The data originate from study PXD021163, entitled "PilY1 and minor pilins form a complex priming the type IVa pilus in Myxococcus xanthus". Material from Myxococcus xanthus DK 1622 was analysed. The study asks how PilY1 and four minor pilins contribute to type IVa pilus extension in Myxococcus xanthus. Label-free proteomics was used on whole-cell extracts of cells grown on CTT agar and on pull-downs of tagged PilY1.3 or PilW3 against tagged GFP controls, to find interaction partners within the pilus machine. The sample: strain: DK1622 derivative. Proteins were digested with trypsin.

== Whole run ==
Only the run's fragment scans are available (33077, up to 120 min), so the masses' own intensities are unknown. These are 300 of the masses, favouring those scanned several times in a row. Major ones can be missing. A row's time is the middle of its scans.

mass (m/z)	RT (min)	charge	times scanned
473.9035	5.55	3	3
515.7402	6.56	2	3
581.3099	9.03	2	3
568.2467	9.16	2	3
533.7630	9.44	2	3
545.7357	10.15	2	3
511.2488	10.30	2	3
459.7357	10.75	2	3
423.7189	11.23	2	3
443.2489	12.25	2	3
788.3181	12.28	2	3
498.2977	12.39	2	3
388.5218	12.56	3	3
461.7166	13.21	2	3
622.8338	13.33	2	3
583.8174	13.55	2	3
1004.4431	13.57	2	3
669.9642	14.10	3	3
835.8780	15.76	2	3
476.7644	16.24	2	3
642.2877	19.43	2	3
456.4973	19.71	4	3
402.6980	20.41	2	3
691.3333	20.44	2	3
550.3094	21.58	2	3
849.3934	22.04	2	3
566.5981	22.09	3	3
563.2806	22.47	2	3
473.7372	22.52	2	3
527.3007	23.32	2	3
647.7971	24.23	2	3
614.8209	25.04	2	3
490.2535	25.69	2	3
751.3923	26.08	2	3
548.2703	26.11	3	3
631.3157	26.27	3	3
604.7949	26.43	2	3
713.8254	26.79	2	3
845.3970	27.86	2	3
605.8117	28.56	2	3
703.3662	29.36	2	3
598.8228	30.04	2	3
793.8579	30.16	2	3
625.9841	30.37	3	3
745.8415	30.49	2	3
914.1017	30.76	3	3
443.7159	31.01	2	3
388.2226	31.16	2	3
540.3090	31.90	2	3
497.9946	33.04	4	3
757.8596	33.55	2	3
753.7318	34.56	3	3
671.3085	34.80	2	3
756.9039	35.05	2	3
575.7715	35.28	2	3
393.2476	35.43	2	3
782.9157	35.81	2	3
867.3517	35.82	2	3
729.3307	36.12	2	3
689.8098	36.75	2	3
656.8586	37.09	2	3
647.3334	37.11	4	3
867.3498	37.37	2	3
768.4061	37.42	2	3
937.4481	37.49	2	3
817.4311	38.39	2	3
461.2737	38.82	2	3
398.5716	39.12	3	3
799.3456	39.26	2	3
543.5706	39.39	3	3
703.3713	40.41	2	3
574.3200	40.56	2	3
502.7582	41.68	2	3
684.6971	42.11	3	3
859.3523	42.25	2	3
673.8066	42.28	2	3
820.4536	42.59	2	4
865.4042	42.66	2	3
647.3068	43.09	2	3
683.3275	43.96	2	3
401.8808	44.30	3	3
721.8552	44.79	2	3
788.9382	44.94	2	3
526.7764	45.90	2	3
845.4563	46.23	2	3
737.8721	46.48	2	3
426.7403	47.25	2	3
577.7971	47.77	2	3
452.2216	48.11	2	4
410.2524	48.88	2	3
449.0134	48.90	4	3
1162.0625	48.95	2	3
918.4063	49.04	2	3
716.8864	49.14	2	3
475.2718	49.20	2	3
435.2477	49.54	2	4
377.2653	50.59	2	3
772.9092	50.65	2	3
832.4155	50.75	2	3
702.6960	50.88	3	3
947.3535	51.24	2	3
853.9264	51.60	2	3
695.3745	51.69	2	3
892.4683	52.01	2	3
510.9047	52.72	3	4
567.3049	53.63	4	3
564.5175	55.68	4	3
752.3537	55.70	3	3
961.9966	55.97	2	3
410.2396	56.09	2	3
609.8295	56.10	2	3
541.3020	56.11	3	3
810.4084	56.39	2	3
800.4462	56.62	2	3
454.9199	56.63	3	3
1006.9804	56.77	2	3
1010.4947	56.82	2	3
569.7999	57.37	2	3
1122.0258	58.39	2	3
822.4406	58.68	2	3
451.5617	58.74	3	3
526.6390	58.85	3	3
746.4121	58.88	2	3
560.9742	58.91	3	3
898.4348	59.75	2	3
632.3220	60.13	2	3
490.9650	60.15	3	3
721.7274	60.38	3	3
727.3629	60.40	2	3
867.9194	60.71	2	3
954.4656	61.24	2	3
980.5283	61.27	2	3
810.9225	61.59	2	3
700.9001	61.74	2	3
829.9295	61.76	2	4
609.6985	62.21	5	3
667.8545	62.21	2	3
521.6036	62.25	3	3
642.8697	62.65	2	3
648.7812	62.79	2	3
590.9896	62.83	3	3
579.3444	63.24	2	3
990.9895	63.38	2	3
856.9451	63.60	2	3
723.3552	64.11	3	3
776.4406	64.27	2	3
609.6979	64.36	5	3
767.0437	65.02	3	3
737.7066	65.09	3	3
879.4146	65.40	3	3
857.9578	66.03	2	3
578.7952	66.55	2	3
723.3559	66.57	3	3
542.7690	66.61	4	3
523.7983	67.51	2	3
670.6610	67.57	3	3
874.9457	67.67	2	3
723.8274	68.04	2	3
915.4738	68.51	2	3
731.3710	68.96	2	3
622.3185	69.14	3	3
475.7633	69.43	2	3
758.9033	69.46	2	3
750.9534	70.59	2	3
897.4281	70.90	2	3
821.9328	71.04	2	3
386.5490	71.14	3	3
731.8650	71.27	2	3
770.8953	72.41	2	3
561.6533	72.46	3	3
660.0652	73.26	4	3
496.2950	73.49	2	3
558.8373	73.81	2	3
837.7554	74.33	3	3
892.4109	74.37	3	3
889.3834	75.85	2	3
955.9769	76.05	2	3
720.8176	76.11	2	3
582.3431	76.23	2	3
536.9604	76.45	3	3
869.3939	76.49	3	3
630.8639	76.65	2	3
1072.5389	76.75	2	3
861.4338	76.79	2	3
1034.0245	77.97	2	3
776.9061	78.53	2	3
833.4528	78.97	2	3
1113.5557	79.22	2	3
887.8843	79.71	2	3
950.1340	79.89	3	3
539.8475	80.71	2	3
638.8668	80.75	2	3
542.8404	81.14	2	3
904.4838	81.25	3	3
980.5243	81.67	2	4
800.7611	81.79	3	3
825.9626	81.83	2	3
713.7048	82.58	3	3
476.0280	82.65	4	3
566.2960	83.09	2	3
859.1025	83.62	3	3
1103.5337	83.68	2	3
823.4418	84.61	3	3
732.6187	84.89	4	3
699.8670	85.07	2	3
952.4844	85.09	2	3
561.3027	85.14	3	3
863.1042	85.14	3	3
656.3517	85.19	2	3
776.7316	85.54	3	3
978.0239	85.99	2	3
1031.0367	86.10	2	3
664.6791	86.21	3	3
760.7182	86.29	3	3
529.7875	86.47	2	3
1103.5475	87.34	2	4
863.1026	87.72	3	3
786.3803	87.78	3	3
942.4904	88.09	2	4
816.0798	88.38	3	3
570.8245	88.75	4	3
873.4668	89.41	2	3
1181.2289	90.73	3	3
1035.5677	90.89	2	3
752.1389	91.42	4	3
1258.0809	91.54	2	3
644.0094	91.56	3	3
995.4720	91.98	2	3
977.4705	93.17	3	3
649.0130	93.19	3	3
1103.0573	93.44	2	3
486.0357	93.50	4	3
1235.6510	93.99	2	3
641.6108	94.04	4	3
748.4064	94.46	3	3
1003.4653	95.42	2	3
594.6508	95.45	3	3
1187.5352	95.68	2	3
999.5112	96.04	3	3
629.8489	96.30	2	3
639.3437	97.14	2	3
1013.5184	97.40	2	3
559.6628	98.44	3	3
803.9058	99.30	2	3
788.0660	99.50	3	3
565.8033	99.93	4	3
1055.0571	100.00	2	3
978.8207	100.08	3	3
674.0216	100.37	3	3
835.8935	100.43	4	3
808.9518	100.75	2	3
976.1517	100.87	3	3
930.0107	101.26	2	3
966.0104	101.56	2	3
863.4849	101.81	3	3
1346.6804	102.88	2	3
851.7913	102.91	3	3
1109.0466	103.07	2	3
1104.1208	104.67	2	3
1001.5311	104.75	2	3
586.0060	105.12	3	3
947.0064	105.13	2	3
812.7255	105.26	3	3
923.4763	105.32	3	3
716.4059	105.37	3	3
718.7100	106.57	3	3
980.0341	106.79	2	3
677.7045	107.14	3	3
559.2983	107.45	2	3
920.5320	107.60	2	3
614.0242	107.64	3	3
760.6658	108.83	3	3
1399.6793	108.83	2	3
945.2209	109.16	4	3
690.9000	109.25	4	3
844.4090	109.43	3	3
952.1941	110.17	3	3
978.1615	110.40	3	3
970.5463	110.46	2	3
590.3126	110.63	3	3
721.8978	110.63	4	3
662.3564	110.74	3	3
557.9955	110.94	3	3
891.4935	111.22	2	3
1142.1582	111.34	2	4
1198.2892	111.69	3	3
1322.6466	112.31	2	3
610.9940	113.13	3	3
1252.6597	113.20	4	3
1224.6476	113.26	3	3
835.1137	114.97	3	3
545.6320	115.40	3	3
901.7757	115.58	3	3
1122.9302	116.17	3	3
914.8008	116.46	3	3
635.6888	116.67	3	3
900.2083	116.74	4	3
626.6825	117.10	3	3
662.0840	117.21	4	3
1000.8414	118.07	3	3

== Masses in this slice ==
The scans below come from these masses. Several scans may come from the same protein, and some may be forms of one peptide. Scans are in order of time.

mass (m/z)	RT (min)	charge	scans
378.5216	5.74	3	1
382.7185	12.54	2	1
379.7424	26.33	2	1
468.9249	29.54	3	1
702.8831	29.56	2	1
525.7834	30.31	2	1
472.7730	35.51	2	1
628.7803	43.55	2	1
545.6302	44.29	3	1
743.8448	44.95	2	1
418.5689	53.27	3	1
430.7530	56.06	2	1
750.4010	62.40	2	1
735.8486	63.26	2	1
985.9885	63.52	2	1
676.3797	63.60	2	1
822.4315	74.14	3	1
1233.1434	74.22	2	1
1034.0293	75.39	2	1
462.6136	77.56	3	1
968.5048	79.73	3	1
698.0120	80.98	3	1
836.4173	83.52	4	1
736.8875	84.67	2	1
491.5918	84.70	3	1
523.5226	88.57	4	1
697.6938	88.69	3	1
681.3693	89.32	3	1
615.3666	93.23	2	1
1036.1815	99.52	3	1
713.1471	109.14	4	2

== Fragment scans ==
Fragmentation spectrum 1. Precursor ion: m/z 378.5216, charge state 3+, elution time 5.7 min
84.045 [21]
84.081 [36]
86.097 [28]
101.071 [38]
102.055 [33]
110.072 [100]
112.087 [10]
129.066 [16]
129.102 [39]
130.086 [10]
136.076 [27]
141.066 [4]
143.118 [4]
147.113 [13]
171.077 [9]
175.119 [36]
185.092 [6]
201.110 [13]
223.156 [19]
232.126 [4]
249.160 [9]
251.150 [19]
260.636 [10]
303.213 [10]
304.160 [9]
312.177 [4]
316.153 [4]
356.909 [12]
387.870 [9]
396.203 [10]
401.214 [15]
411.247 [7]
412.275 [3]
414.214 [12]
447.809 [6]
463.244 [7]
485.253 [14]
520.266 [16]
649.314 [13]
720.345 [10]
Annotation:
m/z 175.119: y1
m/z 303.213: y2
m/z 463.244: y3
m/z 232.126: y3^2+
m/z 520.266: y4
m/z 260.636: y4^2+
m/z 649.314: y5
m/z 720.345: y6
m/z 251.150: b2
m/z 414.214: b3
m/z 485.253: b4
m/z 316.153: y5-18^2+
m/z 396.203: b3-18
m/z 223.156: a2
m/z 84.045: Imm-E-18
m/z 84.081: Imm-K-17
m/z 86.097: Imm-L/I
m/z 102.055: Imm-E
m/z 110.072: Imm-H
m/z 112.087: Imm-R-17
m/z 136.076: Imm-Y
Proposed peptide: HLYAEGC(+57.02)KR (very strong)
Source protein: Methylmalonate-semialdehyde dehydrogenase (mmsA, Q1DG19)

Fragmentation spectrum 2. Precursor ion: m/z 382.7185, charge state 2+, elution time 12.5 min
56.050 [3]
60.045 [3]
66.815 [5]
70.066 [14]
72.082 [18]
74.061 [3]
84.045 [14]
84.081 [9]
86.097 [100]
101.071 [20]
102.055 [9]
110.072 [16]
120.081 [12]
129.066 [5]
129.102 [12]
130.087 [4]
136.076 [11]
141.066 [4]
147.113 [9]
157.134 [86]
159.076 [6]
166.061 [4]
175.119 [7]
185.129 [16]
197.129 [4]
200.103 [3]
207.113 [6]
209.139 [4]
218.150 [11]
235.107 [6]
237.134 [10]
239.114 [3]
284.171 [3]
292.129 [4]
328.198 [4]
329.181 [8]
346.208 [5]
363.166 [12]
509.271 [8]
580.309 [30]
Annotation:
m/z 147.113: y1
m/z 218.150: y2
m/z 346.208: y3
m/z 509.271: y4
m/z 580.309: y5
m/z 185.129: b2
m/z 129.102: y1-18
m/z 130.087: y1-17
m/z 328.198: y3-18
m/z 329.181: y3-17
m/z 157.134: a2
m/z 200.103: int(QA)
m/z 207.113: int(AY-28)
m/z 235.107: int(AY)
m/z 292.129: int(YQ)
m/z 363.166: int(AYQ)
m/z 84.045: Imm-Q-17
m/z 84.081: Imm-K-17
m/z 86.097: Imm-L/I
m/z 101.071: Imm-Q
m/z 136.076: Imm-Y
Proposed peptide: AIAYQAK (very strong)
Source protein: Large ribosomal subunit protein uL30 (rpmD, Q1D757)

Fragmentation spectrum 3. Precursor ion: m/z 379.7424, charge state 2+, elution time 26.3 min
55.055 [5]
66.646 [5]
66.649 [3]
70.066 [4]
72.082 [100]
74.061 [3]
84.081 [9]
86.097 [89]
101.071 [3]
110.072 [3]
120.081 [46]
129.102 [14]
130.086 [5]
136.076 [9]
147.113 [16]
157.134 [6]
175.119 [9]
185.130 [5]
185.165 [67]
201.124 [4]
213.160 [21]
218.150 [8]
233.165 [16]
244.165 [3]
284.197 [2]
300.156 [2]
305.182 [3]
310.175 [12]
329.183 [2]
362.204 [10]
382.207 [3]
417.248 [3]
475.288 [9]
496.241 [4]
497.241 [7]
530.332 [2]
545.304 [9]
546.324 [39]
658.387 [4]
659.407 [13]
Annotation:
m/z 147.113: y1
m/z 218.150: y2
m/z 305.182: y3
m/z 362.204: y4
m/z 475.288: y5
m/z 546.324: y6
m/z 659.407: y7
m/z 213.160: b2
m/z 284.197: b3
m/z 129.102: y1-18
m/z 130.086: y1-17
m/z 201.124: y2-17
m/z 185.165: a2
m/z 157.134: int(LA-28)
m/z 185.130: int(LA)
m/z 329.183: int(ALGS)
m/z 72.082: Imm-V
m/z 84.081: Imm-K-17
m/z 86.097: Imm-L/I
Proposed peptide: VLALGSAK (very strong)
Source protein: Methylmalonate-semialdehyde dehydrogenase (mmsA, Q1DG19)

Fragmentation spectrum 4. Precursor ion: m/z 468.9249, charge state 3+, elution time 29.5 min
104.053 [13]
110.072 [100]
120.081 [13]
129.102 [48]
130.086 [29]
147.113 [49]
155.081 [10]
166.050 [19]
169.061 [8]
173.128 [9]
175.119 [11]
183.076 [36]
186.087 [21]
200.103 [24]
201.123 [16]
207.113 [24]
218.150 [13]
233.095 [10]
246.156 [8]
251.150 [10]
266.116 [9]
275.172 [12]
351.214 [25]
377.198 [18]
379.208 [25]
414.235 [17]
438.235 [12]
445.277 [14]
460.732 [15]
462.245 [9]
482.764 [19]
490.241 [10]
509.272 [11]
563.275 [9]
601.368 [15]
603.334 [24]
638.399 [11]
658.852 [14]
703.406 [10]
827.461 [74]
Annotation:
m/z 147.113: y1
m/z 218.150: y2
m/z 275.172: y3
m/z 445.277: y5
m/z 601.368: y7
m/z 827.461: y9
m/z 414.235: y9^2+
m/z 482.764: y10^2+
m/z 603.334: y13^2+
m/z 200.103: b2
m/z 129.102: y1-18
m/z 130.086: y1-17
m/z 201.123: y2-17
m/z 658.852: y14-17^2+
m/z 183.076: b2-17
m/z 186.087: int(QG)
m/z 251.150: int(LH)
m/z 379.208: int(GALH)
m/z 110.072: Imm-H
Proposed peptide: AQGALHPEGVGLGAK (very strong)
Source protein: Branched chain amino acid ABC transporter, ATP-binding protein (livG, Q1CXU4)

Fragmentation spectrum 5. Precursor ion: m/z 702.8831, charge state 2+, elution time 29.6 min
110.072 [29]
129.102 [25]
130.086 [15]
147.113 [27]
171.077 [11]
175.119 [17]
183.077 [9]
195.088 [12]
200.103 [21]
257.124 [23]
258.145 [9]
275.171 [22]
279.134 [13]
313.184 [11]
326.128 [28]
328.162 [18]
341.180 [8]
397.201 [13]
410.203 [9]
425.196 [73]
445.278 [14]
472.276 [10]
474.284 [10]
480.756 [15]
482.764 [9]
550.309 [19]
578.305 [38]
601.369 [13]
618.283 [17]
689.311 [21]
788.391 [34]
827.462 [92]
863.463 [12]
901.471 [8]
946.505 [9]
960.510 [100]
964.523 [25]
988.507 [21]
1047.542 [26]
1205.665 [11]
The same neutral mass as scan 4, in a different charge state and at about the same time. The peaks in common include that scan's b2, y1, y3, y5, y7, y9 and y10^2+.
Annotation:
m/z 147.113: y1
m/z 275.171: y3
m/z 445.278: y5
m/z 601.369: y7
m/z 827.462: y9
m/z 964.523: y10
m/z 482.764: y10^2+
m/z 1205.665: y13
m/z 200.103: b2
m/z 257.124: b3
m/z 328.162: b4
m/z 578.305: b6
m/z 129.102: y1-18
m/z 130.086: y1-17
m/z 258.145: y3-17
m/z 946.505: y10-18
m/z 183.077: b2-17
m/z 550.309: a6
m/z 110.072: Imm-H
Proposed peptide: AQGALHPEGVGLGAK (very strong)
Source protein: Branched chain amino acid ABC transporter, ATP-binding protein (livG, Q1CXU4)
Probable co-eluting peptide: SDSGASIVAGGDVDR (2+), giving y1 175.119, y6 618.283, y8 788.391, y9 901.471, y10 988.507

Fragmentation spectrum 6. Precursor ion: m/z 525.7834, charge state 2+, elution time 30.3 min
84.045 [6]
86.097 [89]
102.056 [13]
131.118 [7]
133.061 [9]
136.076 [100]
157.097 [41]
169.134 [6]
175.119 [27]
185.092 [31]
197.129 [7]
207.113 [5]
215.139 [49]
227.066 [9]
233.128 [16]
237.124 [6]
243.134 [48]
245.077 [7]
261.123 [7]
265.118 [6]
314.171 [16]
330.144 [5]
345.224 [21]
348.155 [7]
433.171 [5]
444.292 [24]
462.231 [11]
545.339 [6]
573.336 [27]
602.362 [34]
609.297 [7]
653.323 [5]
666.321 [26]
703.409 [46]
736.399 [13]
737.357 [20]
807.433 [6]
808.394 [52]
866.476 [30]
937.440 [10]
Annotation:
m/z 175.119: y1
m/z 345.224: y3
m/z 444.292: y4
m/z 545.339: y5
m/z 602.362: y6
m/z 703.409: y7
m/z 866.476: y8
m/z 185.092: b2
m/z 348.155: b3
m/z 330.144: b3-18
m/z 157.097: a2
m/z 233.128: int(PY-28)
m/z 237.124: int(YT-28)
m/z 261.123: int(PY)
m/z 265.118: int(YT)
m/z 86.097: Imm-L/I
m/z 136.076: Imm-Y
Proposed peptide: SPYTGTVIGR (very strong)
Source protein: Methylmalonate-semialdehyde dehydrogenase (mmsA, Q1DG19)
Probable co-eluting peptide: LEAAGFSAER (2+), giving b2 243.134, b3 314.171, y4 462.231, y5 609.297, y6 666.321, y7 737.357, y8 808.394, y9 937.440

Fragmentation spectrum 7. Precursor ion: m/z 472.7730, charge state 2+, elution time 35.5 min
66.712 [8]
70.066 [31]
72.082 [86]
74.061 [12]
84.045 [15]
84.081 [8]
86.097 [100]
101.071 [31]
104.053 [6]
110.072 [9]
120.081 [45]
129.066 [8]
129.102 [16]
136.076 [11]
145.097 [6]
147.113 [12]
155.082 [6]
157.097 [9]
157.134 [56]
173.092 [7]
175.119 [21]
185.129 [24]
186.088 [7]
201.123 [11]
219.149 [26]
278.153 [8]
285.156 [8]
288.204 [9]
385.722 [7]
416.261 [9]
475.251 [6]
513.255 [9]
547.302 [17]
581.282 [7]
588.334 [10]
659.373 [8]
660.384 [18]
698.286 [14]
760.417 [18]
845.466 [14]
Annotation:
m/z 147.113: y1
m/z 475.251: y4
m/z 588.334: y5
m/z 659.373: y6
m/z 760.417: y7
m/z 185.129: b2
m/z 129.102: y1-18
m/z 157.134: a2
m/z 145.097: int(TA-28)
m/z 155.082: int(TA-18)
m/z 173.092: int(TA)
m/z 72.082: Imm-V
m/z 74.061: Imm-T
m/z 84.081: Imm-K-17
m/z 86.097: Imm-L/I
Proposed peptide: ALTALDNVK (strong)
Source protein: Branched chain amino acid ABC transporter, ATP-binding protein (livG, Q1CXU4)
Probable co-eluting peptide: VGQLMLQR (2+), giving b2 157.097, y1 175.119, b3 285.156, y3 416.261, y4 547.302, y5 660.384, y7 845.466

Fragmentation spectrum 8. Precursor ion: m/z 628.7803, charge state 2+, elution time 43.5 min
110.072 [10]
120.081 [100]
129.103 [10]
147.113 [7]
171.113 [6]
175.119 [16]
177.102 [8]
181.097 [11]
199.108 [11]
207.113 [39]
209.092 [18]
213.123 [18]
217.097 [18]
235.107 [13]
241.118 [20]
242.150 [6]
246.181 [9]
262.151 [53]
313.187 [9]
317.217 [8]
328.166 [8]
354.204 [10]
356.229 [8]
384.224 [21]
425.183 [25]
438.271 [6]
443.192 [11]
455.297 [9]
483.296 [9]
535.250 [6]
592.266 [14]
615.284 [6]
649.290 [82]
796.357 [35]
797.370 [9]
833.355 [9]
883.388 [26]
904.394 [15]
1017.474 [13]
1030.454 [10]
Annotation:
m/z 175.119: y1
m/z 262.151: y2
m/z 535.250: y5
m/z 592.266: y6
m/z 649.290: y7
m/z 796.357: y8
m/z 883.388: y9
m/z 1030.454: y10
m/z 209.092: b2-18
m/z 443.192: b4-18
m/z 199.108: a2
m/z 207.113: int(FS-28)
m/z 217.097: int(FS-18)
m/z 235.107: int(FS)
m/z 120.081: Imm-F
Proposed peptide: EPFSFGGTGDSR (very strong)
Source protein: Methylmalonate-semialdehyde dehydrogenase (mmsA, Q1DG19)

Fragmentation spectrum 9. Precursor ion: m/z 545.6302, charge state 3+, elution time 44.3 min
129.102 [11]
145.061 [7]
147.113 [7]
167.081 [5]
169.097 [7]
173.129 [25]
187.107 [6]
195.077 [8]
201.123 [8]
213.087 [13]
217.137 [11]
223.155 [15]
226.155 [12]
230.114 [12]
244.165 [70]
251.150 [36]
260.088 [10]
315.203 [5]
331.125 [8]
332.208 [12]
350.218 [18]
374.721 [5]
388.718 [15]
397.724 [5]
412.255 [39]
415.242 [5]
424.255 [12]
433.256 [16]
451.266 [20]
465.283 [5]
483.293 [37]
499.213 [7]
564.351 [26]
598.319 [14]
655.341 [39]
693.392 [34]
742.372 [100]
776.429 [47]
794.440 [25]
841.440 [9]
Annotation:
m/z 147.113: y1
m/z 244.165: y2
m/z 315.203: y3
m/z 412.255: y4
m/z 483.293: y5
m/z 598.319: y6
m/z 655.341: y7
m/z 742.372: y8
m/z 841.440: y9
m/z 251.150: b2
m/z 350.218: b3
m/z 451.266: b4
m/z 564.351: b5
m/z 693.392: b6
m/z 794.440: b7
m/z 397.724: b7^2+
m/z 129.102: y1-18
m/z 226.155: y2-18
m/z 332.208: b3-18
m/z 433.256: b4-18
m/z 776.429: b7-18
m/z 388.718: b7-18^2+
m/z 223.155: a2
m/z 145.061: int(SG)
m/z 169.097: int(AP)
m/z 173.129: int(VT-28)
m/z 187.107: int(VS)
m/z 201.123: int(VT)
m/z 260.088: int(SGD)
m/z 331.125: int(SGDA)
Proposed peptide: HLVTLETVSGDAPAPK (very strong)
Source protein: Large ribosomal subunit protein uL30 (rpmD, Q1D757)

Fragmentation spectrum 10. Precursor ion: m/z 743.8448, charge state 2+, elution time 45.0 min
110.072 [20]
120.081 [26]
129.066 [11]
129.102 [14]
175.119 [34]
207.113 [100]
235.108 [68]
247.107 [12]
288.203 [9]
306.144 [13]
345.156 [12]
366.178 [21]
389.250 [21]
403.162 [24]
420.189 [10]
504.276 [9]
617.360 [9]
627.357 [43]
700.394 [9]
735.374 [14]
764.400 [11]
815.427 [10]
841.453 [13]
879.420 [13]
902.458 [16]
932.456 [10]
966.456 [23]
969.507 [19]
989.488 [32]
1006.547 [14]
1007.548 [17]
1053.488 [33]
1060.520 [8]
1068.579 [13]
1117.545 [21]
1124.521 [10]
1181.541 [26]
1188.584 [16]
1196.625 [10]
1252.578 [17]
Annotation:
m/z 175.119: y1
m/z 288.203: y2
m/z 389.250: y3
m/z 504.276: y4
m/z 617.360: y5
m/z 764.400: y6
m/z 879.420: y7
m/z 966.456: y8
m/z 1053.488: y9
m/z 1124.521: y10
m/z 1181.541: y11
m/z 1252.578: y12
m/z 235.108: b2
m/z 306.144: b3
m/z 700.394: y6-64
m/z 815.427: y7-64
m/z 902.458: y8-64
m/z 989.488: y9-64
m/z 1060.520: y10-64
m/z 1117.545: y11-64
m/z 1188.584: y12-64
m/z 345.156: b4-18
m/z 207.113: a2
m/z 129.066: int(AG)
m/z 120.081: Imm-F
Proposed peptide: SFAGASSDM(+15.99)LDTIR (very strong)
Source protein: Large ribosomal subunit protein uL30 (rpmD, Q1D757)

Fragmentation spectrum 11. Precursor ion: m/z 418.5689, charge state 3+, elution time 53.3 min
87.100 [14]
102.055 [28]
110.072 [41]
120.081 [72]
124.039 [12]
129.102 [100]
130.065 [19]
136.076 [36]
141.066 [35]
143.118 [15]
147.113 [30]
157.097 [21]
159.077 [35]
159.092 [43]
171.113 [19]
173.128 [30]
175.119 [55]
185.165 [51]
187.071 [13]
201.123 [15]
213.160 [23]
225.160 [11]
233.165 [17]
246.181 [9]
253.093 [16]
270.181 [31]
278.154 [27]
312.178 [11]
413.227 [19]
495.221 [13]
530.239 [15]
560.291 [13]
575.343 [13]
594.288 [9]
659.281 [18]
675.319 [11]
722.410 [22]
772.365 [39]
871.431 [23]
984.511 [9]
Annotation:
m/z 147.113: y1
m/z 278.154: y2
m/z 530.239: y4
m/z 659.281: y5
m/z 772.365: y6
m/z 871.431: y7
m/z 984.511: y8
m/z 171.113: b2
m/z 270.181: b3
m/z 129.102: y1-18
m/z 143.118: a2
m/z 495.221: int(IEHD)
m/z 102.055: Imm-E
m/z 110.072: Imm-H
Proposed peptide: LGVLVIEHDMK (very strong)
Source protein: Branched chain amino acid ABC transporter, ATP-binding protein (livG, Q1CXU4)

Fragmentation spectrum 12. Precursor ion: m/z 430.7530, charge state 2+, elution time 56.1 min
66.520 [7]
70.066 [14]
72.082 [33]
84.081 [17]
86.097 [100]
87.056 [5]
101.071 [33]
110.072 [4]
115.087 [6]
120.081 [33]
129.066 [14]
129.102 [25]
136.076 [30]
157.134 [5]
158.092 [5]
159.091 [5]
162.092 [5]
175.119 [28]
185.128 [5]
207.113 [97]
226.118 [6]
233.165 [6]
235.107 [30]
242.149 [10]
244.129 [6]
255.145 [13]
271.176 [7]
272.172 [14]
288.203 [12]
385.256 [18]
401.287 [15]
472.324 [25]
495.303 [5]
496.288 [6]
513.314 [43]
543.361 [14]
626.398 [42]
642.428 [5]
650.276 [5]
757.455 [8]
Annotation:
m/z 175.119: y1
m/z 272.172: y2
m/z 385.256: y3
m/z 513.314: y4
m/z 626.398: y5
m/z 235.107: b2
m/z 158.092: y1-17
m/z 255.145: y2-17
m/z 495.303: y4-18
m/z 496.288: y4-17
m/z 207.113: a2
m/z 242.149: int(IQ)
m/z 70.066: Imm-P
m/z 86.097: Imm-L/I
m/z 101.071: Imm-Q
m/z 120.081: Imm-F
Proposed peptide: SFIQLPR (very strong)
Source protein: Methylmalonate-semialdehyde dehydrogenase (mmsA, Q1DG19)
Probable co-eluting peptide: GAYDKDVAALLR (3+), giving b2 129.066, y2 288.203, y3 401.287, y4 472.324, y5 543.361, y6 642.428, b6 650.276, y7 757.455

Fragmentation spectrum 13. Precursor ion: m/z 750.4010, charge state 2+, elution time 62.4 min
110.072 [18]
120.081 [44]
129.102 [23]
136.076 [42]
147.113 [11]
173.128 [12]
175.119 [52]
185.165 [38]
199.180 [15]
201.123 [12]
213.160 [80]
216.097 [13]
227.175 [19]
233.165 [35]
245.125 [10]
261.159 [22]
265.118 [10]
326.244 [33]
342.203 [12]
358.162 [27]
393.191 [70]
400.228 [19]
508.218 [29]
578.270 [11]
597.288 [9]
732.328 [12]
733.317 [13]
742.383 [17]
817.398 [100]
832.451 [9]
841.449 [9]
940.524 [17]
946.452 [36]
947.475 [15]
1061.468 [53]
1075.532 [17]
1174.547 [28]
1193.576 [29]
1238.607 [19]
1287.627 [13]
Annotation:
m/z 175.119: y1
m/z 578.270: y5
m/z 817.398: y8
m/z 1061.468: y10
m/z 1174.547: y11
m/z 1287.627: y12
m/z 213.160: b2
m/z 326.244: b3
m/z 185.165: a2
m/z 199.180: int(LL-28)
m/z 216.097: int(NT)
m/z 227.175: int(LL)
m/z 342.203: int(LLD)
m/z 358.162: int(LDE)
Proposed peptide: VLLLDEPAAGMNTR (very strong)
Source protein: Branched chain amino acid ABC transporter, ATP-binding protein (livG, Q1CXU4)

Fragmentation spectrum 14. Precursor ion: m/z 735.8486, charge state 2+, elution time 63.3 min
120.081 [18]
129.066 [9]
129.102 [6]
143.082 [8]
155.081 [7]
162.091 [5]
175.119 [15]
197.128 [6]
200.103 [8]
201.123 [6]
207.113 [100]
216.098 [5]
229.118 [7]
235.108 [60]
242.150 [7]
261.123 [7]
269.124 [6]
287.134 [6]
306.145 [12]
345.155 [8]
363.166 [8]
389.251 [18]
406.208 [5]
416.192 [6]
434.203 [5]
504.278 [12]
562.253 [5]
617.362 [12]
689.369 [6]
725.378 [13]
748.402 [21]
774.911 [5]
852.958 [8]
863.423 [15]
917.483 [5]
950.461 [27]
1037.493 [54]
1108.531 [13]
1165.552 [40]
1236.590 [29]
Against scan 10, the neutral mass is about 15.99 Da lighter. Recurring here: scan 10's b2, b3, y1, y3, y4 and y5. Shifted by that mass: scan 10's y6 to 748.402, y7 to 863.423, y8 to 950.461, y9 to 1037.493, y10 to 1108.531.
Annotation:
m/z 175.119: y1
m/z 389.251: y3
m/z 504.278: y4
m/z 617.362: y5
m/z 748.402: y6
m/z 863.423: y7
m/z 950.461: y8
m/z 1037.493: y9
m/z 1108.531: y10
m/z 1165.552: y11
m/z 1236.590: y12
m/z 235.108: b2
m/z 306.145: b3
m/z 363.166: b4
m/z 434.203: b5
m/z 345.155: b4-18
m/z 416.192: b5-18
m/z 207.113: a2
m/z 406.208: a5
m/z 129.066: int(AG)
m/z 200.103: int(AGA)
m/z 201.123: int(LD-28)
m/z 216.098: int(GAS)
m/z 229.118: int(LD)
m/z 287.134: int(AGAS)
m/z 120.081: Imm-F
Proposed peptide: SFAGASSDMLDTIR (very strong)
Source protein: Large ribosomal subunit protein uL30 (rpmD, Q1D757)

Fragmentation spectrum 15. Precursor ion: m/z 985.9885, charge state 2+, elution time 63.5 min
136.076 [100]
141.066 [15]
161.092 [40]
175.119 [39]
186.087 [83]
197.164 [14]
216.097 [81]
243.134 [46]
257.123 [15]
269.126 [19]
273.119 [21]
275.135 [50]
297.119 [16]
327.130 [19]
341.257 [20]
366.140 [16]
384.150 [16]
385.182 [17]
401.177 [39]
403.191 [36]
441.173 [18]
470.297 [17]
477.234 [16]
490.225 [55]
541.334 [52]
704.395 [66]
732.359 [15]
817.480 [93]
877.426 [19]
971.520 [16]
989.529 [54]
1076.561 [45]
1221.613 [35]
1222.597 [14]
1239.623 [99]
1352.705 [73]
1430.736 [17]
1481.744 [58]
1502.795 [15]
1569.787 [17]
Annotation:
m/z 161.092: y2
m/z 275.135: y4
m/z 403.191: y5
m/z 490.225: y6
m/z 732.359: y8
m/z 341.257: b3
m/z 470.297: b4
m/z 541.334: b5
m/z 704.395: b6
m/z 817.480: b7
m/z 989.529: b9
m/z 1076.561: b10
m/z 1239.623: b11
m/z 1352.705: b12
m/z 1481.744: b13
m/z 877.426: b16^2+
m/z 257.123: y4-18
m/z 971.520: b9-18
m/z 1221.613: b11-18
m/z 1222.597: b11-17
m/z 186.087: int(QG)
m/z 216.097: int(SQ)
m/z 243.134: int(IE)
m/z 273.119: int(SQG)
m/z 477.234: int(IEAY)
m/z 136.076: Imm-Y
Proposed peptide: KVIEAYLGDSYLESQGGAA (very strong)
Source protein: Branched chain amino acid ABC transporter, ATP-binding protein (livG, Q1CXU4)

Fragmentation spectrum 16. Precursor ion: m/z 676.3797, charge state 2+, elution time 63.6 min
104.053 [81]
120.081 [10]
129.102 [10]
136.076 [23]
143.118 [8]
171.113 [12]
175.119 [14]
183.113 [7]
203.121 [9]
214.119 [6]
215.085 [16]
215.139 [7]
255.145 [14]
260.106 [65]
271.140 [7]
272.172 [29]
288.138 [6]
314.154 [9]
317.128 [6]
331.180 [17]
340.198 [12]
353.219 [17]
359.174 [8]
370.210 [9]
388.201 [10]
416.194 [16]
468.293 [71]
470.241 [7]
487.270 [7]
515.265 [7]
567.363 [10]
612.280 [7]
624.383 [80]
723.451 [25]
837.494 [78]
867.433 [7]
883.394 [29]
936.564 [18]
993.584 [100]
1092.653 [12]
Annotation:
m/z 175.119: y1
m/z 272.172: y2
m/z 468.293: y4
m/z 567.363: y5
m/z 624.383: y6
m/z 723.451: y7
m/z 837.494: y8
m/z 936.564: y9
m/z 993.584: y10
m/z 1092.653: y11
m/z 260.106: b3
m/z 359.174: b4
m/z 416.194: b5
m/z 515.265: b6
m/z 255.145: y2-17
m/z 612.280: b7-17
m/z 867.433: b10-17
m/z 331.180: a4
m/z 388.201: a5
m/z 487.270: a6
m/z 214.119: int(VN)
m/z 271.140: int(GVN)
m/z 288.138: int(GMV)
m/z 353.219: int(VGVP)
m/z 370.210: int(VGVN)
m/z 104.053: Imm-M
Proposed peptide: AGMVGVNVGVPVPR (very strong)
Source protein: Methylmalonate-semialdehyde dehydrogenase (mmsA, Q1DG19)

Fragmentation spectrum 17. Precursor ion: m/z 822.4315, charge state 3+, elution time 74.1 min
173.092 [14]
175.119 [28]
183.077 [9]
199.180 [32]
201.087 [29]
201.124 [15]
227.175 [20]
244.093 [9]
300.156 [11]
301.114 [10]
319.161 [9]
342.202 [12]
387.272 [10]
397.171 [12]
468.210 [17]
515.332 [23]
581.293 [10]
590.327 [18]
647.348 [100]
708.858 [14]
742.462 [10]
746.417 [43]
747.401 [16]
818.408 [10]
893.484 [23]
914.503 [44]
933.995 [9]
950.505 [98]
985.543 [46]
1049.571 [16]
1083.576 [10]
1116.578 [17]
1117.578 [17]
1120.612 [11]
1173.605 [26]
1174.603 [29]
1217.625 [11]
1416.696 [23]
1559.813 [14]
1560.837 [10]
Annotation:
m/z 175.119: y1
m/z 590.327: y6
m/z 647.348: y7
m/z 746.417: y8
m/z 893.484: y9
m/z 950.505: y10
m/z 1049.571: y11
m/z 1120.612: y12
m/z 1559.813: y16
m/z 933.995: y19^2+
m/z 1083.576: y22^2+
m/z 201.087: b2
m/z 300.156: b3
m/z 1217.625: b12
m/z 1416.696: b14
m/z 708.858: b14^2+
m/z 183.077: b2-18
m/z 397.171: b4-18
m/z 468.210: b5-18
m/z 581.293: b6-18
m/z 173.092: a2
Proposed peptide: EAVDALVAHPDVQAVGFVGSSAVAR (very strong)
Source protein: Methylmalonate-semialdehyde dehydrogenase (mmsA, Q1DG19)
Probable co-eluting peptide: LLDQGMAGDNIGALVR (2+), giving b2 227.175, b3 342.202, y3 387.272, y5 515.332, y7 742.462, y9 914.503, y10 985.543, y11 1116.578, y12 1173.605

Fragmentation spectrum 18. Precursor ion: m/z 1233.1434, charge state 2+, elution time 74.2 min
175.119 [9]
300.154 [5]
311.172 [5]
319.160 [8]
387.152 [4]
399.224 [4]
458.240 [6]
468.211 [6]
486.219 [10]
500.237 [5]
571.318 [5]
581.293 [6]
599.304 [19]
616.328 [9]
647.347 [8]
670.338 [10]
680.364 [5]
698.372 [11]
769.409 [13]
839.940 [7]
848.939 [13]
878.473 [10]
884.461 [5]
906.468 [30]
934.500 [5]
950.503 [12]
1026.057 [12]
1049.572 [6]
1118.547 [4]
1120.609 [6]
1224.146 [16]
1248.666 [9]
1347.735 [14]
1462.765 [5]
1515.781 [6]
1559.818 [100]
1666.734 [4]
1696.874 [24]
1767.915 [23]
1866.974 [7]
The same neutral mass as scan 17, in a different charge state and at about the same time. Shared peaks include that scan's b3, y1, y7, y10, y11, y12 and y16.
Annotation:
m/z 175.119: y1
m/z 647.347: y7
m/z 950.503: y10
m/z 1049.572: y11
m/z 1120.609: y12
m/z 1248.666: y13
m/z 1347.735: y14
m/z 1462.765: y15
m/z 1559.818: y16
m/z 1696.874: y17
m/z 848.939: y17^2+
m/z 1767.915: y18
m/z 884.461: y18^2+
m/z 1866.974: y19
m/z 1026.057: y21^2+
m/z 300.154: b3
m/z 486.219: b5
m/z 599.304: b6
m/z 698.372: b7
m/z 769.409: b8
m/z 906.468: b9
m/z 1118.547: b11
m/z 1515.781: b15
m/z 616.328: y13-17^2+
m/z 839.940: y17-18^2+
m/z 468.211: b5-18
m/z 581.293: b6-18
m/z 680.364: b7-18
m/z 878.473: a9
m/z 1224.146: prec-18^2+
m/z 399.224: int(VDAL)
Proposed peptide: EAVDALVAHPDVQAVGFVGSSAVAR (very strong)
Source protein: Methylmalonate-semialdehyde dehydrogenase (mmsA, Q1DG19)

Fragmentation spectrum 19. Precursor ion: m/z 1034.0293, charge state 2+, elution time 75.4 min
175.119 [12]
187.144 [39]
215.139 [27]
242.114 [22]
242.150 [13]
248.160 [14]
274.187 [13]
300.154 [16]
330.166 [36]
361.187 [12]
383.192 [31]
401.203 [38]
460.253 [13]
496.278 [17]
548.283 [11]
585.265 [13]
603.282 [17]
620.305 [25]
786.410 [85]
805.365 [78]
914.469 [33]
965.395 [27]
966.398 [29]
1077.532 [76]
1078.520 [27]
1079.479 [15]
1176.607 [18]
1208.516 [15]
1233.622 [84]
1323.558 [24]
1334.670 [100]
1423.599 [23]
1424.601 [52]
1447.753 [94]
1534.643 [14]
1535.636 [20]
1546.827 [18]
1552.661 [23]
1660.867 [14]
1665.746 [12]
Annotation:
m/z 175.119: y1
m/z 274.187: y2
m/z 460.253: y4
m/z 786.410: y7
m/z 914.469: y8
m/z 1077.532: y9
m/z 1176.607: y10
m/z 1233.622: y11
m/z 1334.670: y12
m/z 1447.753: y13
m/z 1546.827: y14
m/z 1660.867: y15
m/z 620.305: b6
m/z 242.114: b3-18
m/z 603.282: b6-17
m/z 361.187: int(FNV)
Proposed peptide: STAFNVLTGVYQPTQGEVR (very strong)
Source protein: Branched chain amino acid ABC transporter, ATP-binding protein (livG, Q1CXU4)
Probable co-eluting peptide: TLDALQTDELC(+57.02)PC(+57.02)NWTK (2+), giving b2 215.139, y2 248.160, b3 330.166, b4 401.203, y4 548.283, y6 805.365, y7 965.395, y11 1423.599

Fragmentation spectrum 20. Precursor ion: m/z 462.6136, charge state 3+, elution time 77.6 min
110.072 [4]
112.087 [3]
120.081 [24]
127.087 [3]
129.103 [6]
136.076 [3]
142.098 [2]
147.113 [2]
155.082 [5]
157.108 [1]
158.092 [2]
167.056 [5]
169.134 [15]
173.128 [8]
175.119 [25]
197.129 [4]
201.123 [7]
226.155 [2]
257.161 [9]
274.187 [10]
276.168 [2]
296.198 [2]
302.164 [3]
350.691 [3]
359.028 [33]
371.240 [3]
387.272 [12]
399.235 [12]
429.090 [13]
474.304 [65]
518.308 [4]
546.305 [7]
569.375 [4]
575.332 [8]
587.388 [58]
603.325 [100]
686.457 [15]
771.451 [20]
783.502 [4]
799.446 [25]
Annotation:
m/z 175.119: y1
m/z 274.187: y2
m/z 387.272: y3
m/z 474.304: y4
m/z 587.388: y5
m/z 686.457: y6
m/z 783.502: y7
m/z 399.235: b3
m/z 546.305: b4
m/z 603.325: b5
m/z 302.164: b5^2+
m/z 350.691: b6^2+
m/z 799.446: b7
m/z 157.108: y1-18
m/z 158.092: y1-17
m/z 257.161: y2-17
m/z 569.375: y5-18
m/z 371.240: a3
m/z 518.308: a4
m/z 575.332: a5
m/z 771.451: a7
m/z 127.087: int(GP-28)
m/z 155.082: int(GP)
m/z 169.134: int(PV-28)
m/z 173.128: int(LS-28)
m/z 197.129: int(PV)
m/z 201.123: int(LS)
m/z 112.087: Imm-R-17
m/z 120.081: Imm-F
Proposed peptide: RELFGPVLSIVR (very strong)
Source protein: Methylmalonate-semialdehyde dehydrogenase (mmsA, Q1DG19)

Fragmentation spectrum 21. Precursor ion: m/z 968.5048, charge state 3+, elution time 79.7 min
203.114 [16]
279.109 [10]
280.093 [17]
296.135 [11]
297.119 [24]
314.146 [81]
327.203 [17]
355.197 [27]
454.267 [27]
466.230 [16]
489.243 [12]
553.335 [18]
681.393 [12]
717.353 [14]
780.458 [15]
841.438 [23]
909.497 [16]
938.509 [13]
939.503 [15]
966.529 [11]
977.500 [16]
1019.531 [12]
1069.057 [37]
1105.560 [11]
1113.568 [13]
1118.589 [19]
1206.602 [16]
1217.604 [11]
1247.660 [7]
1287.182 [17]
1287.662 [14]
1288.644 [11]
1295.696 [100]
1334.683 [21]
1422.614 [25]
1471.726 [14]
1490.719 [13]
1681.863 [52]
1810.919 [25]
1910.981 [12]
Annotation:
m/z 489.243: y4
m/z 717.353: y6
m/z 977.500: y8
m/z 1105.560: y9
m/z 1206.602: y10
m/z 1334.683: y11
m/z 1471.726: y12
m/z 1681.863: y14
m/z 841.438: y14^2+
m/z 1810.919: y15
m/z 1019.531: y17^2+
m/z 1069.057: y18^2+
m/z 1118.589: y19^2+
m/z 1295.696: y23^2+
m/z 314.146: b3
m/z 1287.182: y23-17^2+
m/z 296.135: b3-18
m/z 297.119: b3-17
m/z 327.203: int(VVQ)
m/z 355.197: int(PSGL)
m/z 454.267: int(PSGLV)
m/z 553.335: int(PSGLVV)
Proposed peptide: NAQPSGLVVQVEPLHQTQFIVENAER (very strong)
Source protein: Pilus formation protein N-terminal domain-containing protein (MXAN_1370, Q1DCJ6)

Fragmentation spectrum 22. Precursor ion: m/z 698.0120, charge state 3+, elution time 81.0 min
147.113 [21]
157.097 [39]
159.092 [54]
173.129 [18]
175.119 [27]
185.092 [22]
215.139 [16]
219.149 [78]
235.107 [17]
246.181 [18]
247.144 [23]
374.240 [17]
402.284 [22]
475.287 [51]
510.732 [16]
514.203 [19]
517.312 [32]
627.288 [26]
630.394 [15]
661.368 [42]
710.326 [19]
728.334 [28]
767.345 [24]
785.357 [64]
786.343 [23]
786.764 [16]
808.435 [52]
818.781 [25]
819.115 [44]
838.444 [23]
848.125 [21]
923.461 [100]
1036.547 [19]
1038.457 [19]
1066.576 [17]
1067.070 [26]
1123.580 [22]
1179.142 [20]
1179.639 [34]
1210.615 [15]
Annotation:
m/z 147.113: y1
m/z 246.181: y2
m/z 374.240: y3
m/z 475.287: y4
m/z 661.368: y5
m/z 808.435: y6
m/z 923.461: y7
m/z 1036.547: y8
m/z 1123.580: y9
m/z 1210.615: y10
m/z 514.203: b5
m/z 627.288: b6
m/z 728.334: b7
m/z 785.357: b8
m/z 710.326: b7-18
m/z 767.345: b8-18
m/z 1038.457: b11-18
m/z 157.097: int(PS-28)
m/z 185.092: int(PS)
m/z 215.139: int(IT)
m/z 159.092: Imm-W
Proposed peptide: FGHGDITGPSSLDFWTQVK (very strong)
Source protein: Methylmalonate-semialdehyde dehydrogenase (mmsA, Q1DG19)

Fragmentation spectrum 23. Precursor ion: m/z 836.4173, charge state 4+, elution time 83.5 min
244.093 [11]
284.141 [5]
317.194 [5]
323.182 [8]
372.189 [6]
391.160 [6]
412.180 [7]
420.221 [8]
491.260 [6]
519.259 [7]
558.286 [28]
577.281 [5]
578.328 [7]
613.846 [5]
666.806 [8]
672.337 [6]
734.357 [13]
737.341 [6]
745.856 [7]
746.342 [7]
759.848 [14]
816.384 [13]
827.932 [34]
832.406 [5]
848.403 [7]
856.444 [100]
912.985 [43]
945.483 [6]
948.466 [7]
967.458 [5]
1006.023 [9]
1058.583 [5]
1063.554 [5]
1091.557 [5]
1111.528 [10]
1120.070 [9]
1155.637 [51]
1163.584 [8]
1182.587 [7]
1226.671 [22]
Annotation:
m/z 317.194: y3
m/z 577.281: y5
m/z 558.286: y10^2+
m/z 672.337: y12^2+
m/z 827.932: y15^2+
m/z 856.444: y16^2+
m/z 912.985: y17^2+
m/z 1006.023: y18^2+
m/z 1091.557: y20^2+
m/z 1120.070: y21^2+
m/z 1163.584: y22^2+
m/z 323.182: b3
m/z 734.357: b7
m/z 666.806: b13^2+
m/z 759.848: b14^2+
m/z 816.384: b15^2+
m/z 284.141: int(PW)
m/z 412.180: int(PQGE)
Proposed peptide: GHKPQGEPWSGGNWLGPTLLDGVRPEMEAAR (strong)
Source protein: Methylmalonate-semialdehyde dehydrogenase (mmsA, Q1DG19)

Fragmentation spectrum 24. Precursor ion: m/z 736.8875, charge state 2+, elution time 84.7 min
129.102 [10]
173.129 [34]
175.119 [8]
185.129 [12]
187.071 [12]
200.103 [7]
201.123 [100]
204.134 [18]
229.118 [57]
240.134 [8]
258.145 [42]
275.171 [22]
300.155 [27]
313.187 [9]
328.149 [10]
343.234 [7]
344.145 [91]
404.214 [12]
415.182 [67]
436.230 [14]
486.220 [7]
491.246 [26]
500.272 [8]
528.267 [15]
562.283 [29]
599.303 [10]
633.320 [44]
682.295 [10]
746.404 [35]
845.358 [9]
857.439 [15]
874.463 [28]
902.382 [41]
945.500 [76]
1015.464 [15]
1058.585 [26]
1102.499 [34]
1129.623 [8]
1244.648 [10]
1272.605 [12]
Annotation:
m/z 204.134: y2
m/z 275.171: y3
m/z 404.214: y4
m/z 491.246: y5
m/z 562.283: y6
m/z 633.320: y7
m/z 746.404: y8
m/z 874.463: y9
m/z 945.500: y10
m/z 1058.585: y11
m/z 1129.623: y12
m/z 1244.648: y13
m/z 229.118: b2
m/z 344.145: b3
m/z 415.182: b4
m/z 528.267: b5
m/z 599.303: b6
m/z 129.102: y1-18
m/z 258.145: y3-17
m/z 857.439: y9-17
m/z 201.123: a2
m/z 500.272: a5
m/z 185.129: int(AL)
m/z 187.071: int(DA)
m/z 200.103: int(AQ)
m/z 300.155: int(LDA)
m/z 313.187: int(LAQ)
Proposed peptide: DLDALAQLAASEAGK (strong)
Source protein: Methylmalonate-semialdehyde dehydrogenase (mmsA, Q1DG19)
Probable co-eluting peptide: SLGLSLGYMDFNR (2+), giving y1 175.119, y3 436.230, y5 682.295, y6 845.358, y7 902.382, y8 1015.464, y9 1102.499, y11 1272.605

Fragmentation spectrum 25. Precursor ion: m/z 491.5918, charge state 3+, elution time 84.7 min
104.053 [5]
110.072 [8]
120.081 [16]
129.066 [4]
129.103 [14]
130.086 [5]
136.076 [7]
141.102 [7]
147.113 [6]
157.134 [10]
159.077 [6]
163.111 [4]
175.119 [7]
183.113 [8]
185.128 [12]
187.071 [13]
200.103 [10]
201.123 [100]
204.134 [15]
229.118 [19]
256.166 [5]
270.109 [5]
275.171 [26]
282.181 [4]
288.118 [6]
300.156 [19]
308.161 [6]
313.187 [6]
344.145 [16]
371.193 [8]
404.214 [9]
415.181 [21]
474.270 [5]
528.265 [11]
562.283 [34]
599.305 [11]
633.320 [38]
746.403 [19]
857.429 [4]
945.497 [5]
The same neutral mass as scan 24, in a different charge state and at about the same time. Recurring here: that scan's b6, y2, y3, y4, y6, y7, y8 and y10.
Annotation:
m/z 147.113: y1
m/z 204.134: y2
m/z 275.171: y3
m/z 404.214: y4
m/z 562.283: y6
m/z 633.320: y7
m/z 746.403: y8
m/z 945.497: y10
m/z 229.118: b2
m/z 344.145: b3
m/z 415.181: b4
m/z 528.265: b5
m/z 599.305: b6
m/z 129.103: y1-18
m/z 130.086: y1-17
m/z 308.161: y7-18^2+
m/z 857.429: y9-17
m/z 201.123: a2
m/z 129.066: int(AG)
m/z 157.134: int(AL-28)
m/z 159.077: int(AS)
m/z 185.128: int(AL)
m/z 187.071: int(DA)
m/z 200.103: int(AQ)
m/z 256.166: int(ALA)
m/z 270.109: int(ASE-18)
m/z 288.118: int(ASE)
m/z 300.156: int(LDA)
m/z 313.187: int(LAQ)
m/z 371.193: int(DALA)
Proposed peptide: DLDALAQLAASEAGK (very strong)
Source protein: Methylmalonate-semialdehyde dehydrogenase (mmsA, Q1DG19)

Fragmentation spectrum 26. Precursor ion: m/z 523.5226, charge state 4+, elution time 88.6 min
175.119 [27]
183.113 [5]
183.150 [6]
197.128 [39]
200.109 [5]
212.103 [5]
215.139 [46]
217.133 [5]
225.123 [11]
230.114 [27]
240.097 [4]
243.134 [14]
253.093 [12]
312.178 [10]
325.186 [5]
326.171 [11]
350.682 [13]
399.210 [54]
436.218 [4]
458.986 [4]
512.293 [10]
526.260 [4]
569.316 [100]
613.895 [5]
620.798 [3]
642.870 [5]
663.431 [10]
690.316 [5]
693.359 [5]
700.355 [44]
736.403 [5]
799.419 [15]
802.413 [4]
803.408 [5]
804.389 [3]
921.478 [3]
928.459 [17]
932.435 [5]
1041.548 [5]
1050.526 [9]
Annotation:
m/z 175.119: y1
m/z 312.178: y2
m/z 399.210: y3
m/z 200.109: y3^2+
m/z 512.293: y4
m/z 569.316: y5
m/z 700.355: y6
m/z 350.682: y6^2+
m/z 799.419: y7
m/z 928.459: y8
m/z 1041.548: y9
m/z 243.134: b2
m/z 1050.526: b9
m/z 225.123: b2-18
m/z 326.171: b3-18
m/z 215.139: a2
m/z 212.103: int(TQ-18)
m/z 230.114: int(TQ)
Proposed peptide: ELTQQAEHLLEVMGLSHR (very strong)
Source protein: Branched chain amino acid ABC transporter, ATP-binding protein (livG, Q1CXU4)

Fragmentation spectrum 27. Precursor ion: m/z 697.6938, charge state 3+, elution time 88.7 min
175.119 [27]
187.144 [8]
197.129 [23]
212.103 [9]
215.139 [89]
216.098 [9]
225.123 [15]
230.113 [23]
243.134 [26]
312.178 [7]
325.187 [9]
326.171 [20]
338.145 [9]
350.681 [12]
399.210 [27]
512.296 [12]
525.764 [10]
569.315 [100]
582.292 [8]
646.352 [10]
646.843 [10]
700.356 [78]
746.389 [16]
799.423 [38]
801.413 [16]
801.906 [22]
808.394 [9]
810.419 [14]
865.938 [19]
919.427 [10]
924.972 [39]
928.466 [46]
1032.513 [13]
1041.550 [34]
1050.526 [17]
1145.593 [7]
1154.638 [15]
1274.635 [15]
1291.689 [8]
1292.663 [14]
Same neutral mass as scan 26, in a different charge state and at about the same time. The peaks in common include that scan's y3, y4, y5, y6, y6^2+, y7, y8 and y9.
Annotation:
m/z 175.119: y1
m/z 312.178: y2
m/z 399.210: y3
m/z 512.296: y4
m/z 569.315: y5
m/z 700.356: y6
m/z 350.681: y6^2+
m/z 799.423: y7
m/z 928.466: y8
m/z 1041.550: y9
m/z 1154.638: y10
m/z 1291.689: y11
m/z 646.352: y11^2+
m/z 746.389: y13^2+
m/z 810.419: y14^2+
m/z 924.972: y16^2+
m/z 243.134: b2
m/z 1050.526: b9
m/z 525.764: b9^2+
m/z 801.413: y14-18^2+
m/z 801.906: y14-17^2+
m/z 865.938: y15-17^2+
m/z 225.123: b2-18
m/z 326.171: b3-18
m/z 582.292: b5-18
m/z 919.427: b8-18
m/z 1032.513: b9-18
m/z 1145.593: b10-18
m/z 1274.635: b11-18
m/z 215.139: a2
m/z 212.103: int(TQ-18)
m/z 230.113: int(TQ)
m/z 338.145: int(AEH)
Proposed peptide: ELTQQAEHLLEVMGLSHR (very strong)
Source protein: Branched chain amino acid ABC transporter, ATP-binding protein (livG, Q1CXU4)

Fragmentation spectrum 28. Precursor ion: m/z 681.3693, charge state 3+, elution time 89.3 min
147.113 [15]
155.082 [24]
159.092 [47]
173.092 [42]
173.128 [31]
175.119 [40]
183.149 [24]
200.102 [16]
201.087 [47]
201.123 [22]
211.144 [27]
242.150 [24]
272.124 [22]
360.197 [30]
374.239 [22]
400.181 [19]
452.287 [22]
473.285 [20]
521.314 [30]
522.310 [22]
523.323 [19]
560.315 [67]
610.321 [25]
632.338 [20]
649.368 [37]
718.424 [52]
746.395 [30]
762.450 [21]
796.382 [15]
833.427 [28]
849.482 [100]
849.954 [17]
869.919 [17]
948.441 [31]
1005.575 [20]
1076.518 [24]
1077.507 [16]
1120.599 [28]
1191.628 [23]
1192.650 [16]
Annotation:
m/z 147.113: y1
m/z 374.239: y4
m/z 521.314: y5
m/z 649.368: y6
m/z 762.450: y7
m/z 849.482: y8
m/z 1005.575: y10
m/z 1120.599: y11
m/z 1191.628: y12
m/z 201.087: b2
m/z 272.124: b3
m/z 400.181: b5
m/z 610.321: b7
m/z 632.338: y6-17
m/z 173.092: a2
m/z 173.128: int(SI-28)
m/z 183.149: int(PL-28)
m/z 200.102: int(QA)
m/z 201.123: int(SI)
m/z 211.144: int(PL)
m/z 242.150: int(LQ)
m/z 452.287: int(PLLQ)
m/z 523.323: int(PLLQA)
Proposed peptide: AEAGAPLLQADGVSIQFGGLK (very strong)
Source protein: Branched chain amino acid ABC transporter, ATP-binding protein (livG, Q1CXU4)
Probable co-eluting peptide: TTSTTVGGFLQDSWSIANR (3+), giving y1 175.119, y3 360.197, y4 473.285, y5 560.315, y6 746.395, y7 833.427, y9 1076.518

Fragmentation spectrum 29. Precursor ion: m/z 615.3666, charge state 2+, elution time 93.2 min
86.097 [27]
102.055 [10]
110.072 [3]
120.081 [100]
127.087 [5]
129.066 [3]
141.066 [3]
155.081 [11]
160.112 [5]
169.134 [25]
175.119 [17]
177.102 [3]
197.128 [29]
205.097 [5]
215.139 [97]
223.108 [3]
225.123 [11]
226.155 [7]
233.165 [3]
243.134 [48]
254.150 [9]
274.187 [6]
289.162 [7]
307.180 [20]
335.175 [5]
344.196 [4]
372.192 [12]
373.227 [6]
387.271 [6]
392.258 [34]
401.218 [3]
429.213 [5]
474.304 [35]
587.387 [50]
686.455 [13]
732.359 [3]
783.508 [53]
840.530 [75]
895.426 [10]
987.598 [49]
Against scan 20, this peptide measures about 156.10 Da lighter. The peaks in common include that scan's y1, y2, y3, y4, y5, y6 and y7. Moved by the same mass: scan 20's b3 to 243.134 (b2 here).
Annotation:
m/z 175.119: y1
m/z 274.187: y2
m/z 387.271: y3
m/z 474.304: y4
m/z 587.387: y5
m/z 686.455: y6
m/z 783.508: y7
m/z 392.258: y7^2+
m/z 840.530: y8
m/z 987.598: y9
m/z 243.134: b2
m/z 225.123: b2-18
m/z 372.192: b3-18
m/z 429.213: b4-18
m/z 102.055: a1
m/z 215.139: a2
m/z 127.087: int(GP-28)
m/z 155.081: int(GP)
m/z 169.134: int(PV-28)
m/z 177.102: int(FG-28)
m/z 197.128: int(PV)
m/z 205.097: int(FG)
m/z 254.150: int(GPV)
m/z 401.218: int(FGPV)
m/z 86.097: Imm-L/I
m/z 120.081: Imm-F
Proposed peptide: ELFGPVLSIVR (very strong)
Source protein: Methylmalonate-semialdehyde dehydrogenase (mmsA, Q1DG19)

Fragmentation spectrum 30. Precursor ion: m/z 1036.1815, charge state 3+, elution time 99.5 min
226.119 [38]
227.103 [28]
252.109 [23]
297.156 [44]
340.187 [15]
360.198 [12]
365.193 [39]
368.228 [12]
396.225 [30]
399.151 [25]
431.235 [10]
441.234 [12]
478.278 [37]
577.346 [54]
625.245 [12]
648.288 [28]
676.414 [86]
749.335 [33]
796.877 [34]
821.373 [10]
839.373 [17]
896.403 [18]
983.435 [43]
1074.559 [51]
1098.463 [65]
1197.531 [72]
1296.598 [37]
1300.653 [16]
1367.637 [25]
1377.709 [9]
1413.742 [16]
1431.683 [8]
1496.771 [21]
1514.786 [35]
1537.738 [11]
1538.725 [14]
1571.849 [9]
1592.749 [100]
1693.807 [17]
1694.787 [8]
Annotation:
m/z 360.198: y3
m/z 431.235: y4
m/z 648.288: y6
m/z 749.335: y7
m/z 896.403: y8
m/z 983.435: y9
m/z 1098.463: y10
m/z 1197.531: y11
m/z 1296.598: y12
m/z 1367.637: y13
m/z 1592.749: y15
m/z 796.877: y15^2+
m/z 1693.807: y16
m/z 252.109: b2
m/z 365.193: b3
m/z 478.278: b4
m/z 577.346: b5
m/z 676.414: b6
m/z 1074.559: b10
m/z 1300.653: b12
m/z 1413.742: b13
m/z 1514.786: b14
m/z 226.119: int(PQ)
m/z 227.103: int(PE)
m/z 297.156: int(PQA)
m/z 340.187: int(PEL)
m/z 396.225: int(PQAV)
m/z 399.151: int(PDAD)
m/z 441.234: int(PELT)
m/z 625.245: int(PDADPE)
Proposed peptide: NHLIVVPDADPELTPQAVVDSFTGC(+57.02)AGQR (very strong)
Source protein: Methylmalonate-semialdehyde dehydrogenase (mmsA, Q1DG19)

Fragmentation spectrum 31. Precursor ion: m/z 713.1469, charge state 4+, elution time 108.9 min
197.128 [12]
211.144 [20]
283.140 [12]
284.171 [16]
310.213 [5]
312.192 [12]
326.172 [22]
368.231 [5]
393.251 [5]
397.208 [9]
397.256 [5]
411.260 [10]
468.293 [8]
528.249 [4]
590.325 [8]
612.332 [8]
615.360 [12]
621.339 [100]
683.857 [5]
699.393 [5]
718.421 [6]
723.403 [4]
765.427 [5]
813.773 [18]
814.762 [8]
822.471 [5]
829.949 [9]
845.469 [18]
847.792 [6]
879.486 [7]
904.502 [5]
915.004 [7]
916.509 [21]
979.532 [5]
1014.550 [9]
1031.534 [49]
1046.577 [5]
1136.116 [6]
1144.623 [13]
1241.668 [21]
Annotation:
m/z 590.325: y5
m/z 718.421: y6
m/z 904.502: y7
m/z 1046.577: y9
m/z 765.427: y15^2+
m/z 829.949: y16^2+
m/z 879.486: y17^2+
m/z 915.004: y18^2+
m/z 1014.550: y20^2+
m/z 1136.116: y23^2+
m/z 813.773: y25^3+
m/z 197.128: b2
m/z 310.213: b3
m/z 411.260: b4
m/z 723.403: b8
m/z 822.471: b9
m/z 1241.668: y12-18
m/z 621.339: y12-18^2+
m/z 393.251: b4-18
m/z 211.144: int(PL)
m/z 312.192: int(PLT)
Proposed peptide: VPLTPASGVAQAVEAAKAAAAAWKNTSLR (very strong)
Source protein: Methylmalonate-semialdehyde dehydrogenase (mmsA, Q1DG19)

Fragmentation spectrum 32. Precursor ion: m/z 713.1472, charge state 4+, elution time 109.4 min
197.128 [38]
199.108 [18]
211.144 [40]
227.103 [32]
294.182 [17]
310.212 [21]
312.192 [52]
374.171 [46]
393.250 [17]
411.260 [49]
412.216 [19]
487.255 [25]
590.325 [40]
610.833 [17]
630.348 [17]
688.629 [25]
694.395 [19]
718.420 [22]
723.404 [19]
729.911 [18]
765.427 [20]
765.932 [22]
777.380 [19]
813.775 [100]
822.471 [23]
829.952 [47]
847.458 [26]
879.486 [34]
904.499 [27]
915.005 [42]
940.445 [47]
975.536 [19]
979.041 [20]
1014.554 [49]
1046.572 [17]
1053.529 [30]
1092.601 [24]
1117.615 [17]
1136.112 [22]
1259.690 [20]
The same precursor as scan 31. Recurring here: that scan's y9, y15^2+, y16^2+, y17^2+, y18^2+, y20^2+, y23^2+ and y25^3+.
Annotation:
m/z 590.325: y5
m/z 718.420: y6
m/z 904.499: y7
m/z 975.536: y8
m/z 1046.572: y9
m/z 1117.615: y10
m/z 1259.690: y12
m/z 630.348: y12^2+
m/z 694.395: y13^2+
m/z 729.911: y14^2+
m/z 765.427: y15^2+
m/z 829.952: y16^2+
m/z 879.486: y17^2+
m/z 915.005: y18^2+
m/z 979.041: y19^2+
m/z 1014.554: y20^2+
m/z 1136.112: y23^2+
m/z 813.775: y25^3+
m/z 847.458: y26^3+
m/z 197.128: b2
m/z 310.212: b3
m/z 411.260: b4
m/z 723.404: b8
m/z 822.471: b9
m/z 1092.601: b12
m/z 393.250: b4-18
m/z 199.108: int(TP)
m/z 211.144: int(PL)
m/z 294.182: int(PLT-18)
m/z 312.192: int(PLT)
m/z 412.216: int(PASGV)
m/z 765.932: y15^2+ 13C
Proposed peptide: VPLTPASGVAQAVEAAKAAAAAWKNTSLR (very strong)
Source protein: Methylmalonate-semialdehyde dehydrogenase (mmsA, Q1DG19)

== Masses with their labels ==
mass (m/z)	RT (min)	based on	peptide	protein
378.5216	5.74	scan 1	HLYAEGC(+57.02)KR	mmsA
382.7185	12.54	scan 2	AIAYQAK	rpmD
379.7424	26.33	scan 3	VLALGSAK	mmsA
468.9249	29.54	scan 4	AQGALHPEGVGLGAK	livG
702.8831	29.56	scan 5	AQGALHPEGVGLGAK	livG
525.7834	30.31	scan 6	SPYTGTVIGR	mmsA
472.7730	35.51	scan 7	ALTALDNVK	livG
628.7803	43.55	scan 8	EPFSFGGTGDSR	mmsA
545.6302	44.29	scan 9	HLVTLETVSGDAPAPK	rpmD
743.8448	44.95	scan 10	SFAGASSDM(+15.99)LDTIR	rpmD
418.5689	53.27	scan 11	LGVLVIEHDMK	livG
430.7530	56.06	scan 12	SFIQLPR	mmsA
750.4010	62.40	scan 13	VLLLDEPAAGMNTR	livG
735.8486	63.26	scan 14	SFAGASSDMLDTIR	rpmD
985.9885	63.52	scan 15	KVIEAYLGDSYLESQGGAA	livG
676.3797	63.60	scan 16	AGMVGVNVGVPVPR	mmsA
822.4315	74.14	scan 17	EAVDALVAHPDVQAVGFVGSSAVAR	mmsA
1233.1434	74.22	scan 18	EAVDALVAHPDVQAVGFVGSSAVAR	mmsA
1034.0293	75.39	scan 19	STAFNVLTGVYQPTQGEVR	livG
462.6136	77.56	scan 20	RELFGPVLSIVR	mmsA
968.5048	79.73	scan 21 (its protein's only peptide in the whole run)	NAQPSGLVVQVEPLHQTQFIVENAER	Pilus formation protein N-terminal domain-containing protein (Q1DCJ6) (rests on one peptide)
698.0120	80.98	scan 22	FGHGDITGPSSLDFWTQVK	mmsA
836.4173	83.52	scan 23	GHKPQGEPWSGGNWLGPTLLDGVRPEMEAAR	mmsA
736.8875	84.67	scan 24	DLDALAQLAASEAGK	mmsA
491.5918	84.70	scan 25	DLDALAQLAASEAGK	mmsA
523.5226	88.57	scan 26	ELTQQAEHLLEVMGLSHR	livG
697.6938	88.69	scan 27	ELTQQAEHLLEVMGLSHR	livG
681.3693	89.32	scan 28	AEAGAPLLQADGVSIQFGGLK	livG
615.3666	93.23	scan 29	ELFGPVLSIVR	mmsA
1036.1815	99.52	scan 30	NHLIVVPDADPELTPQAVVDSFTGC(+57.02)AGQR	mmsA
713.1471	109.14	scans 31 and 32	VPLTPASGVAQAVEAAKAAAAAWKNTSLR	mmsA

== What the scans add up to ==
- Scans 1, 3, 6, 8, 12, 16, 17, 18, 20, 22, 23, 24, 25, 29, 30, 31 and 32: 14 peptides of Methylmalonate-semialdehyde dehydrogenase (mmsA, Q1DG19). These scans cover residues 2-8, 34-72, 88-102, 215-248, 252-288, 353-395 and 434-478 of its 494 residues.
- Scans 2, 9, 10 and 14: 3 peptides of Large ribosomal subunit protein uL30 (rpmD, Q1D757). These scans cover residues 10-23, 51-66 and 79-85 of its 89 residues.
- Scans 4, 5, 7, 11, 13, 15, 19, 26, 27 and 28: 8 peptides of Branched chain amino acid ABC transporter, ATP-binding protein (livG, Q1CXU4). These scans cover residues 10-30, 56-74, 105-113, 118-132, 159-176, 204-217, 235-245 and 276-294 of its 294 residues.